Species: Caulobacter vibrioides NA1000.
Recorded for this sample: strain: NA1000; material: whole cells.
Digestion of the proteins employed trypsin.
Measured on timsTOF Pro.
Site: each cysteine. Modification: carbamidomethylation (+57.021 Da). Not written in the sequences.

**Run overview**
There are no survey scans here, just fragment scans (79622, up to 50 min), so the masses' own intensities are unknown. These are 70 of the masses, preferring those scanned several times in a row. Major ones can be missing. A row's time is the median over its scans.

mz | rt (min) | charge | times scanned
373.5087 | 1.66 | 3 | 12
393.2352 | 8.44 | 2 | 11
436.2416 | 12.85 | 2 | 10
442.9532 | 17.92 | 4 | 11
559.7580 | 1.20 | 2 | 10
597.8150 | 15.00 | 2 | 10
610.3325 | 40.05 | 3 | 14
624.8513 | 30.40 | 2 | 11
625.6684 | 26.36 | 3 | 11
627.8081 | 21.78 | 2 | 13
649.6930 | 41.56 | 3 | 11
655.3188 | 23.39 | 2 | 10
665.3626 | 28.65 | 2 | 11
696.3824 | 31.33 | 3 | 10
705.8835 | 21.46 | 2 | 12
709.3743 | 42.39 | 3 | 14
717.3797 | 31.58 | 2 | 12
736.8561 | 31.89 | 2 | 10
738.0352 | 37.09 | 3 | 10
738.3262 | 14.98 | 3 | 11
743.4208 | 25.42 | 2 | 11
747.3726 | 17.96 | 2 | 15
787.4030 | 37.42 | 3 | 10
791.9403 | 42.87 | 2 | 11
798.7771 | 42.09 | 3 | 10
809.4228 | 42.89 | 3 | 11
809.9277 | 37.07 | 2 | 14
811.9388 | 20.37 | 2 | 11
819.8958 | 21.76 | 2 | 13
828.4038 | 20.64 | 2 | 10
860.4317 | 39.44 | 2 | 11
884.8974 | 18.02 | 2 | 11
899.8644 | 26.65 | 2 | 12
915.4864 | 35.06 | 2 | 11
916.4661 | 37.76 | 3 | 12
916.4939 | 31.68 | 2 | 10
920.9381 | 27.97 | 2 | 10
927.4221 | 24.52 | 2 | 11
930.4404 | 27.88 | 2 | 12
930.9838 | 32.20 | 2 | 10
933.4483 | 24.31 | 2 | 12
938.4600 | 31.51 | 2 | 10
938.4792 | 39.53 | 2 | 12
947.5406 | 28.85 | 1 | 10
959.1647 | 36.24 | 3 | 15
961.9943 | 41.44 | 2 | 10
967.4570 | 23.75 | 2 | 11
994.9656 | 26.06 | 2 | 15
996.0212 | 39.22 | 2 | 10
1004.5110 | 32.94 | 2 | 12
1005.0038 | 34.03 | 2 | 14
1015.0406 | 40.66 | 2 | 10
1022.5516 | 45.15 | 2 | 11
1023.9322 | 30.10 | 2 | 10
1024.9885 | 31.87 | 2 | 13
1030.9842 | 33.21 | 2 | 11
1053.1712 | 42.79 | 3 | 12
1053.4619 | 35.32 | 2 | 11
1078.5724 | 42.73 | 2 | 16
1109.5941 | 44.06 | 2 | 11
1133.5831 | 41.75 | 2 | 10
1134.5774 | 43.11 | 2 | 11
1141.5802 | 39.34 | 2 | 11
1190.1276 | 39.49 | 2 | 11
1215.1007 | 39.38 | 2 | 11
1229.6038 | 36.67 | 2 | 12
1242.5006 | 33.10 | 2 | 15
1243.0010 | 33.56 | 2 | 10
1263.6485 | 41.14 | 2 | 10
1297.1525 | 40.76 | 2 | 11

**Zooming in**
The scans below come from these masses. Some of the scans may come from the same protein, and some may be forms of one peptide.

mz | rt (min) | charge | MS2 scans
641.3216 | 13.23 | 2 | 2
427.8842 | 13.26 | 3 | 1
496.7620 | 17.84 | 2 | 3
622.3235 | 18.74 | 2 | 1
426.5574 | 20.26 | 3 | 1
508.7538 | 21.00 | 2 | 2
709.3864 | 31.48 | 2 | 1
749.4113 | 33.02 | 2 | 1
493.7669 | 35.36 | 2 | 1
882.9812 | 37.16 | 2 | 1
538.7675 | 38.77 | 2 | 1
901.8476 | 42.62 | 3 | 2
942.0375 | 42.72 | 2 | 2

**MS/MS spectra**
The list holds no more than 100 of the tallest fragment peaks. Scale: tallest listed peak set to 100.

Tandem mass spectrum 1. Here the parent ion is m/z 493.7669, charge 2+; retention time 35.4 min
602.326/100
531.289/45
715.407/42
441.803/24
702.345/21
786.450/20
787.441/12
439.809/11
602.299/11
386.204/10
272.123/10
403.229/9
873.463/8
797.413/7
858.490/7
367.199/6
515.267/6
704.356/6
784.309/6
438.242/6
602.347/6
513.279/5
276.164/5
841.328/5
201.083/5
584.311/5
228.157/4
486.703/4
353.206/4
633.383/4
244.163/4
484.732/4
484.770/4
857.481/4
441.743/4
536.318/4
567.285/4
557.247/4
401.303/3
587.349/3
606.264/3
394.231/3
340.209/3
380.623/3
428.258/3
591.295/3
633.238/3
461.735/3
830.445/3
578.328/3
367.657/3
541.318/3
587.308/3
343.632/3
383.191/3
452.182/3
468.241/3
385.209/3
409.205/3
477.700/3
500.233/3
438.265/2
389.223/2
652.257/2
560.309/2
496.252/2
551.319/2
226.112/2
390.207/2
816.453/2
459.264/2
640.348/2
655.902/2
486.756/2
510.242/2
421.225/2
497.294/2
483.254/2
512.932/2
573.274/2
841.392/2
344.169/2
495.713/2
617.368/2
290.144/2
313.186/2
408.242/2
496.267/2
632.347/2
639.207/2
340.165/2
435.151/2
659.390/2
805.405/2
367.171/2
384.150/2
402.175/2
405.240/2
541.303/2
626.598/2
Peptide call: EAALAQIDR (confident)
Annotated peaks: b2 201.083 | b3 272.123 | y2 290.144 | int LAQ 313.186 | b4-H2O 367.199 | b4 385.209 | y3-NH3 386.204 | y3 403.229 | b5-H2O 438.242 | parent-H2O++ 484.770 | y4-H2O 513.279 | y4 531.289 | b6-NH3 567.285 | b6 584.311 | y5 602.326 | y6 715.407 | y7 786.450 | y8 857.481

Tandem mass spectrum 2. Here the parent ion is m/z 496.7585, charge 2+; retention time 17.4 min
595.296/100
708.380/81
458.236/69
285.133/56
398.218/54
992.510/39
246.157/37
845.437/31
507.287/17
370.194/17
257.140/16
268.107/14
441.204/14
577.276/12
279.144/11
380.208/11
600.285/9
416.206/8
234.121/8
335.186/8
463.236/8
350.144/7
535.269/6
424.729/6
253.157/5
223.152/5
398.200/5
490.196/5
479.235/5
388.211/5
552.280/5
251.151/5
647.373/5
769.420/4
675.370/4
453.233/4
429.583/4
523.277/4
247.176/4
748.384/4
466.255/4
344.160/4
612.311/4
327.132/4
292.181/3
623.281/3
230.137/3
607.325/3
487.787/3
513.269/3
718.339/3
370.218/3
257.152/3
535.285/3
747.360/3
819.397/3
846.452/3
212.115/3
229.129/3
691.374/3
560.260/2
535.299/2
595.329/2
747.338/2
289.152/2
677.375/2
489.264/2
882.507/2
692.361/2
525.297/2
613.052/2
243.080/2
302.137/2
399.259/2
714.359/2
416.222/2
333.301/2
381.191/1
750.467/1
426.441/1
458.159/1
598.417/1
Peptide call: FHLHPDAR (confident)
Annotated peaks: y2-NH3 229.129 | y2 246.157 | int HL 251.151 | a2 257.140 | b2 285.133 | y3-NH3 344.160 | int HPD 350.144 | b3-H2O 380.208 | int HLH 388.211 | b3 398.218 | y4-NH3 441.204 | y4 458.236 | a4 507.287 | b4 535.285 | y5 595.296 | y6 708.380 | b6 747.360 | y7 845.437 | parent 992.510

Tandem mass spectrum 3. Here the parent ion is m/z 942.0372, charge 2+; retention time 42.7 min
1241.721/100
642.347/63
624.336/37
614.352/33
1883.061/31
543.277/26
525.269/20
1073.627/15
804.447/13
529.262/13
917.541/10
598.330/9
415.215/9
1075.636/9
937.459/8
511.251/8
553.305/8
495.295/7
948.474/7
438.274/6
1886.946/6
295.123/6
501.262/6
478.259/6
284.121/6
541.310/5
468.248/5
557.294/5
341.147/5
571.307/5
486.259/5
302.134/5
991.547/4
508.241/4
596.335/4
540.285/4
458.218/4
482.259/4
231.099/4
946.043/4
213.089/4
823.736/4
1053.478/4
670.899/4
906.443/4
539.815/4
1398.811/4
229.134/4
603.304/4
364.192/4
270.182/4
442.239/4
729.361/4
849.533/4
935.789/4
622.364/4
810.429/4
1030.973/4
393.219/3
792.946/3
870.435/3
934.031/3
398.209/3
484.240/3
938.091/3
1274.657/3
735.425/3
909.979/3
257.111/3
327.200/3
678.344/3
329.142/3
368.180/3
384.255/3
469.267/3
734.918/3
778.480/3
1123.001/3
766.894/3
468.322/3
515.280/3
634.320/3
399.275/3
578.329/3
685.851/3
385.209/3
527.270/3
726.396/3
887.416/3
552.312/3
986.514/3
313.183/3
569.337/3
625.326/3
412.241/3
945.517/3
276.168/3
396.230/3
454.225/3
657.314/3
Peptide call: LATEAGVPAGVLNIVTTTR (confident)
Annotated peaks: int TE 231.099 | int GVL 270.182 | y2 276.168 | int ATE 302.134 | int VLN 327.200 | b4 415.215 | b5-H2O 468.248 | y4 478.259 | b5 486.259 | a6 515.280 | b6-H2O 525.269 | b6 543.277 | int PAGVLN 552.312 | a7 614.352 | b7-H2O 624.336 | b7 642.347 | y13++ 670.899 | y15++ 734.918 | y15++ isotope 735.425 | y7 804.447 | b9 810.429 | y8 917.541 | y10 1073.627 | y12 1241.721 | parent 1883.061

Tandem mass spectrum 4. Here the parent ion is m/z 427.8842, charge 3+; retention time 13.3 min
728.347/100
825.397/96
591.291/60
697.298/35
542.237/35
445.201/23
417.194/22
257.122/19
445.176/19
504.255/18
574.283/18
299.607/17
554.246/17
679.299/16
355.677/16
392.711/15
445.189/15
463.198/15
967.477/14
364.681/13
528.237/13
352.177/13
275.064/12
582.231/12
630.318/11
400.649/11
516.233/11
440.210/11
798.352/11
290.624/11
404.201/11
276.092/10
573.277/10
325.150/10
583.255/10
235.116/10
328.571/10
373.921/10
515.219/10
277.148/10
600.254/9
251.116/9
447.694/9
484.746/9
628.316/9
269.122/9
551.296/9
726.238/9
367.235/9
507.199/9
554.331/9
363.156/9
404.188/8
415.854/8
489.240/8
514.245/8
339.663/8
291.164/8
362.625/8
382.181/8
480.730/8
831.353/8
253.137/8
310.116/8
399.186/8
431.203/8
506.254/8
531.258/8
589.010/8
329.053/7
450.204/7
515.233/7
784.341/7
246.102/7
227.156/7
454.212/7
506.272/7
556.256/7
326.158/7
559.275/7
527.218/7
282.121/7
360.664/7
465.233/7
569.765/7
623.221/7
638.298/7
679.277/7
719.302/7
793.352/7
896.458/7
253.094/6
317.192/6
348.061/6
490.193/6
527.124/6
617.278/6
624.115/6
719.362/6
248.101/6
Peptide call: SLNAAPHSGYHK (fairly confident)
Annotated peaks: int HSG 282.121 | y6-H2O++ 355.677 | y6++ 364.681 | y7-H2O++ 404.201 | b5-NH3 440.210 | y4 504.255 | int PHSGY 542.237 | y5-H2O 573.277 | y5 591.291 | int PHSGYH 679.299 | y6 728.347 | y7 825.397 | y9 967.477

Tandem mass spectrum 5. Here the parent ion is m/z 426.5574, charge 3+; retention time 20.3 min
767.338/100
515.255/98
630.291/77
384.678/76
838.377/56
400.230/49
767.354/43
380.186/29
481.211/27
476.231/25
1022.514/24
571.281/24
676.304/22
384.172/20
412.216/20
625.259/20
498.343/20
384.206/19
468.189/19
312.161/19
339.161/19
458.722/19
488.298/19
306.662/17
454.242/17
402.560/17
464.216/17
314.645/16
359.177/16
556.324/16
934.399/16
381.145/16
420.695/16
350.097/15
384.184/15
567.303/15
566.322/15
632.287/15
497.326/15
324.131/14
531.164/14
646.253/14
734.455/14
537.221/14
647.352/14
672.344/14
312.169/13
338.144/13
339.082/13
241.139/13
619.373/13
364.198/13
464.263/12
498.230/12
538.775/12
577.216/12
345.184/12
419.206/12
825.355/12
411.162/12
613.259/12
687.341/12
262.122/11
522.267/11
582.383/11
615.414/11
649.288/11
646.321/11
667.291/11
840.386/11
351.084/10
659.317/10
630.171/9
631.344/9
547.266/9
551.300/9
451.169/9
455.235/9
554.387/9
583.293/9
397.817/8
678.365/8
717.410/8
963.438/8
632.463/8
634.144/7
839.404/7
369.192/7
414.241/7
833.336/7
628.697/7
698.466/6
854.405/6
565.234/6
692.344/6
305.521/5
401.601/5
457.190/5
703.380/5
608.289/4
Peptide call: IAAALAHDDAGPR (confident)
Annotated peaks: y3-NH3 312.169 | int AHD 324.131 | y7++ 384.172 | y4 400.230 | y9++ 476.231 | y5-NH3 498.230 | y5 515.255 | y11++ 547.266 | y6-NH3 613.259 | y6 630.291 | y7 767.338 | y8 838.377 | y10 1022.514

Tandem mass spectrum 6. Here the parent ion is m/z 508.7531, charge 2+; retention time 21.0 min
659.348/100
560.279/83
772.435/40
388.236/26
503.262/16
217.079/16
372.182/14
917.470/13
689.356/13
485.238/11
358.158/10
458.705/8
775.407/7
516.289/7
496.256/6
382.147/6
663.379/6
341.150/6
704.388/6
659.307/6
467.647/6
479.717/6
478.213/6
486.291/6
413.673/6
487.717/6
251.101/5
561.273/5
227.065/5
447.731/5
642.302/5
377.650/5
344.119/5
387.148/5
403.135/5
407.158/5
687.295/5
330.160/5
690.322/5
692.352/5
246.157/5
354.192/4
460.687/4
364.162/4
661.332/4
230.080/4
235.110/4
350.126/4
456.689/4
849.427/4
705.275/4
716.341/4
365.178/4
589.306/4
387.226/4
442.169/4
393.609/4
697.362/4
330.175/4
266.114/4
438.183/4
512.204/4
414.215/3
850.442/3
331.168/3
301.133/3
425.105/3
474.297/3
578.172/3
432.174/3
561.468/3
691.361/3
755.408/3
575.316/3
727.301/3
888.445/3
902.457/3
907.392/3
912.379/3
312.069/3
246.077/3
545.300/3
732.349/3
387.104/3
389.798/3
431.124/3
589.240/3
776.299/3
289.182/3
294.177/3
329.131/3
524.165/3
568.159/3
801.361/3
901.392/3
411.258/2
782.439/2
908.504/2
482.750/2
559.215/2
Peptide call: DEIVGN[Deamidated]NVR (fairly confident)
Annotated peaks: a2 217.079 | b2-H2O 227.065 | int N[Deamidated]N 230.080 | a3 330.160 | y6++ 330.175 | b3 358.158 | y3 388.236 | y4 503.262 | y5 560.279 | y6 659.348 | y7-NH3 755.408 | y7 772.435

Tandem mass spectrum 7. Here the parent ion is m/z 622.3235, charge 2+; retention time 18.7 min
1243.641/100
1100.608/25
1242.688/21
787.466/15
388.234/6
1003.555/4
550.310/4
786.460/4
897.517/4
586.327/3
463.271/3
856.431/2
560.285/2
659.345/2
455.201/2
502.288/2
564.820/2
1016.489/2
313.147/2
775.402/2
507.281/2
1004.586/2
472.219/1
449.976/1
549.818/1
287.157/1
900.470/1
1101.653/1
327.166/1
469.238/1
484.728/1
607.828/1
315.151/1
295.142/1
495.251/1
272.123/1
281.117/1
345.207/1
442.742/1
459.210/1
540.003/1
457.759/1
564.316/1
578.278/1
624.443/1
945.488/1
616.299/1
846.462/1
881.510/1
Against scan 6, the neutral mass is about 227.14 Da heavier. The peaks in common include that scan's y3, y5 and y6.
Peptide call: ARDEIVGN[Deamidated]NVR (leaning)
Annotated peaks: y3 388.234 | b4-NH3 455.201 | b4 472.219 | y5 560.285 | y6 659.345 | b8 856.431 | y9 1016.489

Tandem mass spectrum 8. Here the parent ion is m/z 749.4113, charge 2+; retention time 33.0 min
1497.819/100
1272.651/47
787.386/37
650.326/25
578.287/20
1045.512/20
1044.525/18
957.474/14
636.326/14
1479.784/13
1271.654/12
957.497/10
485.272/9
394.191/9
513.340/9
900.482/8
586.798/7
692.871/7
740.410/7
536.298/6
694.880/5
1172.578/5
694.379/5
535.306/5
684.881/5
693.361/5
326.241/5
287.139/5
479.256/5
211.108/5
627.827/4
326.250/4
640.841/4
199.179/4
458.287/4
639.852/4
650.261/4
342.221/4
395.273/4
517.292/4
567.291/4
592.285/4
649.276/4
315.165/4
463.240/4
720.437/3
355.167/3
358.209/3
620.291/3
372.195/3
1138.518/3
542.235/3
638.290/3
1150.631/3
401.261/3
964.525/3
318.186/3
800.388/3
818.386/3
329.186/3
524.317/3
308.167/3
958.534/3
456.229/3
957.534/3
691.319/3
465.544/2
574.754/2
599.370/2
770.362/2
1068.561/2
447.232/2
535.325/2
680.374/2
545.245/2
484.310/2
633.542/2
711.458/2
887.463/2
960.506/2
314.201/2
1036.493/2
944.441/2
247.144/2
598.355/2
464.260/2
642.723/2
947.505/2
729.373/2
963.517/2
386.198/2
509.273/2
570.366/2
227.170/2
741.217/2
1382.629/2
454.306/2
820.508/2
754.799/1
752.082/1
Peptide call: LIVQSGIHDAFAAR (leaning); or LLVQSGIHDAFAAR (doubtful)
The I/L forms fit the peaks equally well.
Annotated peaks, assuming the first: a2 199.179 | int VQS 315.165 | b3 326.241 | y7++ 394.191 | y4-NH3 447.232 | b4 454.306 | y4 464.260 | y9++ 479.256 | b10-NH3++ 509.273 | b5-NH3 524.317 | y5 535.306 | a6 570.366 | y11-NH3++ 578.287 | y11++ 586.798 | b6 598.355 | y12-NH3++ 627.827 | y12++ 636.326 | y6 650.326 | y13++ 692.871 | parent-H2O++ 740.410 | y7-NH3 770.362 | y7 787.386 | y8 900.482 | y9 957.497 | b9 963.517 | y10 1044.525 | y11 1172.578 | y12 1271.654 | parent 1497.819

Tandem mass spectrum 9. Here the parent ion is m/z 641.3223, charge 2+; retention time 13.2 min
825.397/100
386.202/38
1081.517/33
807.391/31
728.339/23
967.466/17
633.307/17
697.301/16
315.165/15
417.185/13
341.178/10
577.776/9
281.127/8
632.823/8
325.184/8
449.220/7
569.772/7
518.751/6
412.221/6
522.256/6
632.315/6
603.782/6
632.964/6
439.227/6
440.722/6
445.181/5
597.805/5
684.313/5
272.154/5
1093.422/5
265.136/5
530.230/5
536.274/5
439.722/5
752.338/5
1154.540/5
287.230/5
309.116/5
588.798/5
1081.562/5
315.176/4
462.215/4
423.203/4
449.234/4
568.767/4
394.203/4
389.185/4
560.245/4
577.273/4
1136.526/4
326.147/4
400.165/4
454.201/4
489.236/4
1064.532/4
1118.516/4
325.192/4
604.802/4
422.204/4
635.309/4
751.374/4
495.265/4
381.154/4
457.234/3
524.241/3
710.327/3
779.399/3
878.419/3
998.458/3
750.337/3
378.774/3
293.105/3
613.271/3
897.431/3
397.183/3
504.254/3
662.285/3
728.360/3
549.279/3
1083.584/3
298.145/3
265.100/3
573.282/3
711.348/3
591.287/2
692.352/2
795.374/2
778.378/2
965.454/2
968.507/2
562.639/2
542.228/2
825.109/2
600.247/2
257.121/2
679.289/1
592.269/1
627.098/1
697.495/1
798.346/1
The same neutral mass as scan 4, in a different charge state and at about the same time. The peaks in common include scan 4's y4, y5, y6, y7 and y9.
Peptide call: SLNAAPHSGYHK (confident)
Annotated peaks: int NAA 257.121 | b3 315.165 | b4 386.202 | b5-H2O 439.227 | y8-H2O++ 439.722 | int HSGY 445.181 | b5 457.234 | y4 504.254 | b6-H2O 536.274 | y5-H2O 573.282 | y11-H2O++ 588.798 | y5 591.287 | y11++ 597.805 | parent-H2O++ 632.315 | parent-H2O++ isotope 632.823 | int PHSGYH 679.289 | y6-H2O 710.327 | y6 728.339 | b8 778.378 | y7-H2O 807.391 | y7 825.397 | y8-H2O 878.419 | y9 967.466 | b10 998.458 | y10 1081.517 | b11-NH3 1118.516

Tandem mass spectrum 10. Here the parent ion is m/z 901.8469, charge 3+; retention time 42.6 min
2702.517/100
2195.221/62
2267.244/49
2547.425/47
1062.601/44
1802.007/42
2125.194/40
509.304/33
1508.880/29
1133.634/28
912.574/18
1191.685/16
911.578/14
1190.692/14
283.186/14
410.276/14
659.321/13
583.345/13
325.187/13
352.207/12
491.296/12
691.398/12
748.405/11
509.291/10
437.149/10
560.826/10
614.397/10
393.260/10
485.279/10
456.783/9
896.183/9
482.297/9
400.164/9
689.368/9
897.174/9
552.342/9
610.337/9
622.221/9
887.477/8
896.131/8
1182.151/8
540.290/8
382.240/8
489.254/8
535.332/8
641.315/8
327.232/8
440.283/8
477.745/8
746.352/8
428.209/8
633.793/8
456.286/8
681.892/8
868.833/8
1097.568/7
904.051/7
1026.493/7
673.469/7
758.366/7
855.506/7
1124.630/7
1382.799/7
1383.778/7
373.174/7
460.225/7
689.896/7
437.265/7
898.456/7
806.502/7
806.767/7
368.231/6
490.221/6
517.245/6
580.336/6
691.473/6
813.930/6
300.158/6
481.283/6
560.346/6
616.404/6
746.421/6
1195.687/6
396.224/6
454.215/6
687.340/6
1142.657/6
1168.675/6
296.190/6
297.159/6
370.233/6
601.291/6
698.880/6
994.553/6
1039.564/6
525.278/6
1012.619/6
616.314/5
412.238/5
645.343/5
Peptide call: VGPALAAGCTVVVKPAAETPLSALAIAR (fairly confident)
Annotated peaks: b4 325.187 | int KPAA 368.231 | int AAET 373.174 | y9++ 456.286 | int CTVV 460.225 | int PLSAL 482.297 | b6-H2O 491.296 | b6 509.304 | b7 580.336 | y6 614.397 | y14-H2O++ 681.892 | b16++ 746.421 | parent-NH3+++ 896.183 | b10 898.456 | y9 911.578 | y10 1012.619 | y21++ 1062.601 | y11-NH3 1124.630 | y23++ 1133.634 | y12-NH3 1195.687 | y15 1508.880 | y22 2195.221 | y26 2547.425

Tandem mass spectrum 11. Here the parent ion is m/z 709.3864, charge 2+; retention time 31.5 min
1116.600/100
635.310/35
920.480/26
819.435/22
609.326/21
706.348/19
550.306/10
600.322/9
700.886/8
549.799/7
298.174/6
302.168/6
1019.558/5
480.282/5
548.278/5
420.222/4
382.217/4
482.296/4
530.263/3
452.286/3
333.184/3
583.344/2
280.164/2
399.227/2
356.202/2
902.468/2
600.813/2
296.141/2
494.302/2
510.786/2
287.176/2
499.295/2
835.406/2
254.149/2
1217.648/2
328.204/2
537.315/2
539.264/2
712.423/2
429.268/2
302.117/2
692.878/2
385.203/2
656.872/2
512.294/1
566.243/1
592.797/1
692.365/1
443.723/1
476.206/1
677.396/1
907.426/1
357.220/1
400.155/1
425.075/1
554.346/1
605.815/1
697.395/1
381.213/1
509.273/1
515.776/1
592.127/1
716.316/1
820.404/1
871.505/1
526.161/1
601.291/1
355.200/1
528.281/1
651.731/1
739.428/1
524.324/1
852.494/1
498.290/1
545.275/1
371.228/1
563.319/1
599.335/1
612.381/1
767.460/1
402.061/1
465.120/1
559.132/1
Peptide call: SLTPVTLASQSSAR (confident)
Annotated peaks: int TPV-H2O 280.164 | int TPV 298.174 | b3 302.168 | y3 333.184 | a4 371.228 | b4-H2O 381.213 | b4 399.227 | y4 420.222 | b5-H2O 480.282 | int PVTLA 482.296 | b5 498.290 | y5-H2O 530.263 | y5 548.278 | y11-H2O++ 549.799 | b6 599.335 | y12-H2O++ 600.322 | y12-NH3++ 600.813 | y12++ 609.326 | y6 635.310 | y13-H2O++ 656.872 | parent-NH3++ 700.886 | y7 706.348 | b7 712.423 | y8 819.435 | b9-H2O 852.494 | y9-H2O 902.468 | y9 920.480 | y10 1019.558 | y11 1116.600 | y12 1217.648

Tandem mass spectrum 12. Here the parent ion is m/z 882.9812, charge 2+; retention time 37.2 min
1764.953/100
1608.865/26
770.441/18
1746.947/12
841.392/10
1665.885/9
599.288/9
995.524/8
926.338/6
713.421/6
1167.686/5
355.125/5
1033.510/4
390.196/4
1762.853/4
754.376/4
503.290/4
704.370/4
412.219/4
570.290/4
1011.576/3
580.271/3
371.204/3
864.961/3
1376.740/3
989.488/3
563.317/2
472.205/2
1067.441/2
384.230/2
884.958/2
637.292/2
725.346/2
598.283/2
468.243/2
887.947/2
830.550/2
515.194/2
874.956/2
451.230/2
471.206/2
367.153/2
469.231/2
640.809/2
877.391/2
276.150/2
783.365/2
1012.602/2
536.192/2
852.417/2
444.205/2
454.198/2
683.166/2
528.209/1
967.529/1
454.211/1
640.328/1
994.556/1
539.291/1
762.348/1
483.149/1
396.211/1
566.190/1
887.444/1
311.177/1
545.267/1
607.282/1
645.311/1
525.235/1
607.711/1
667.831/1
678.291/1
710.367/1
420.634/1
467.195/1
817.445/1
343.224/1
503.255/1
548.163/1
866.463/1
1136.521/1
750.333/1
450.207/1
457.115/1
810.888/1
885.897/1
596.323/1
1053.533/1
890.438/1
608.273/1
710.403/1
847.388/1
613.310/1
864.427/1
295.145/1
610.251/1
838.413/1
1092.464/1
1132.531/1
Peptide call: VGPGTGEGVQIGPLINEK (confident)
Annotated peaks: y2 276.150 | b4 311.177 | y3 390.196 | b5 412.219 | b6-H2O 451.230 | y4 503.290 | a7 570.290 | b7-H2O 580.271 | b7 598.283 | b8-H2O 637.292 | y6 713.421 | b9 754.376 | y7 770.441 | b10-H2O 864.427 | a11 967.529 | y9-NH3 994.556 | b11 995.524 | y9 1011.576 | y11 1167.686 | y16 1608.865 | y17 1665.885 | parent 1764.953

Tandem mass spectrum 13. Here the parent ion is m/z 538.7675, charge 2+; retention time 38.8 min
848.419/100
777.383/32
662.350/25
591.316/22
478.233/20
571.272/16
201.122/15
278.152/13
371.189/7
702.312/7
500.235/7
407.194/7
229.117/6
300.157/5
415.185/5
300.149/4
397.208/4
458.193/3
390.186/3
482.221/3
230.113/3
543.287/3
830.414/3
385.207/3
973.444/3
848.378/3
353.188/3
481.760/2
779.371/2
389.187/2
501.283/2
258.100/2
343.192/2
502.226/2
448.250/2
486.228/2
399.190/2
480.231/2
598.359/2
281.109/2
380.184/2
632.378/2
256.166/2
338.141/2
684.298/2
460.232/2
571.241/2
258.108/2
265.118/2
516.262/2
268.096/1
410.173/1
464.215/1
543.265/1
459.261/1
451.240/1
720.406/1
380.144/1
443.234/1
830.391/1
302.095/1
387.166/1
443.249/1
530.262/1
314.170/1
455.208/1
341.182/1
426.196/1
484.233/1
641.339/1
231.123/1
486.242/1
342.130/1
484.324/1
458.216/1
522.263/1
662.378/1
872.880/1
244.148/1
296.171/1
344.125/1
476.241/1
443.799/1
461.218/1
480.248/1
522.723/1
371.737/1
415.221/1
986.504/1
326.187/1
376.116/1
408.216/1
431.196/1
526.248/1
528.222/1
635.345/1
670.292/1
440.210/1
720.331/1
Peptide call: DIADALAEMK (confident)
Annotated peaks: a2 201.122 | b2 229.117 | int ALA 256.166 | int ADA 258.108 | y2 278.152 | b3 300.157 | int LAE 314.170 | int IADA 371.189 | y7-H2O++ 380.184 | int ALAE 385.207 | y7++ 389.187 | y3 407.194 | b4 415.185 | y4 478.233 | b5 486.228 | parent-NH3++ 530.262 | y5 591.316 | y6 662.350 | y7 777.383 | y8-H2O 830.414 | y8 848.419

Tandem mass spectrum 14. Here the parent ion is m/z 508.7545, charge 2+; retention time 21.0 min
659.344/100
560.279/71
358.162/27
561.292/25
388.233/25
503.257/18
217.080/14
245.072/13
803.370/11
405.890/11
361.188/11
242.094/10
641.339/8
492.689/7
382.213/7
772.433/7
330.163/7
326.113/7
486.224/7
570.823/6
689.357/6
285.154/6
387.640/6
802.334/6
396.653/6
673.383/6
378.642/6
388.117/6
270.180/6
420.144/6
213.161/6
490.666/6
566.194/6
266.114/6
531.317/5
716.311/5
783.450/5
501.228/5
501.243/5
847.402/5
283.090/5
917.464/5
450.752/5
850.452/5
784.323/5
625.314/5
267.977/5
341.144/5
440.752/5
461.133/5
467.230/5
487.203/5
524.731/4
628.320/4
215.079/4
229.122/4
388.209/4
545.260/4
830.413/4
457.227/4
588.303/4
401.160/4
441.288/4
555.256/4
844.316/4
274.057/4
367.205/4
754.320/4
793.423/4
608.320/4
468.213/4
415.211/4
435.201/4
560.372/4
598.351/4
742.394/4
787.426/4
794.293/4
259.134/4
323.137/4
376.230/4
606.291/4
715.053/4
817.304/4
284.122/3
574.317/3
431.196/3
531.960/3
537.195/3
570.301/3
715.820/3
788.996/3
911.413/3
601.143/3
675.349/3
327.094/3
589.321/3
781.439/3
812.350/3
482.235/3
Same precursor as scan 6 and at about the same time. The peaks in common include that scan's b3, y3, y4, y5, y6 and y7.
Peptide call: DEIVGN[Deamidated]NVR (confident)
Annotated peaks: a2 217.080 | b2 245.072 | int IVG 270.180 | a3 330.163 | b3 358.162 | y3 388.233 | b4 457.227 | y4-NH3 486.224 | y4 503.257 | y5 560.279 | y6 659.344 | y7 772.433

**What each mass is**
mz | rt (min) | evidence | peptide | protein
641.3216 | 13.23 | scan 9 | SLNAAPHSGYHK | fzlC
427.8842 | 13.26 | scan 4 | SLNAAPHSGYHK | fzlC
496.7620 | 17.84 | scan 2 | FHLHPDAR | fzlC
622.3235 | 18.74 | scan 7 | ARDEIVGN[Deamidated]NVR (uncertain) | recA, if the peptide is right
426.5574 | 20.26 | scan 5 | IAAALAHDDAGPR | fzlC
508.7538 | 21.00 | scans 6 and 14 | DEIVGN[Deamidated]NVR | recA
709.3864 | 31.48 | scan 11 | SLTPVTLASQSSAR | CC_0002
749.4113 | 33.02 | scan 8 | LIVQSGIHDAFAAR (I or L uncertain) | Succinic semialdehyde dehydrogenase (A0A0H3CEE2)
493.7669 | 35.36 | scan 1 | EAALAQIDR | recA
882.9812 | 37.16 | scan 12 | VGPGTGEGVQIGPLINEK | Succinic semialdehyde dehydrogenase (A0A0H3CEE2)
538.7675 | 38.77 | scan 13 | DIADALAEMK | CC_0002
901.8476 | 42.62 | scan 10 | VGPALAAGCTVVVKPAAETPLSALAIAR | Succinic semialdehyde dehydrogenase (A0A0H3CEE2)
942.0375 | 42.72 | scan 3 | LATEAGVPAGVLNIVTTTR | Succinic semialdehyde dehydrogenase (A0A0H3CEE2)

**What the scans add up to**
- Scans 1, 6 and 14: 2 peptides of Protein RecA (recA, B8H3I7). These scans cover residues 22-30 and 246-254 of its 356 residues. Scan 7 may belong here too.
- Scans 2, 4, 5 and 9: 3 peptides of FtsZ-localized protein C (fzlC, A0A0H3C3S1). These scans cover residues 310-334 and 498-505 of its 576 residues.
- Scans 3, 8, 10 and 12: 4 peptides of Succinic semialdehyde dehydrogenase (CCNA_03242, A0A0H3CEE2). These scans cover residues 166-212, 295-308 and 318-335 of its 485 residues.
- Scans 11 and 13: 2 peptides of Nucleoside triphosphate pyrophosphatase (CC_0002, Q9AC58). These scans cover residues 2-15 and 51-60 of its 199 residues.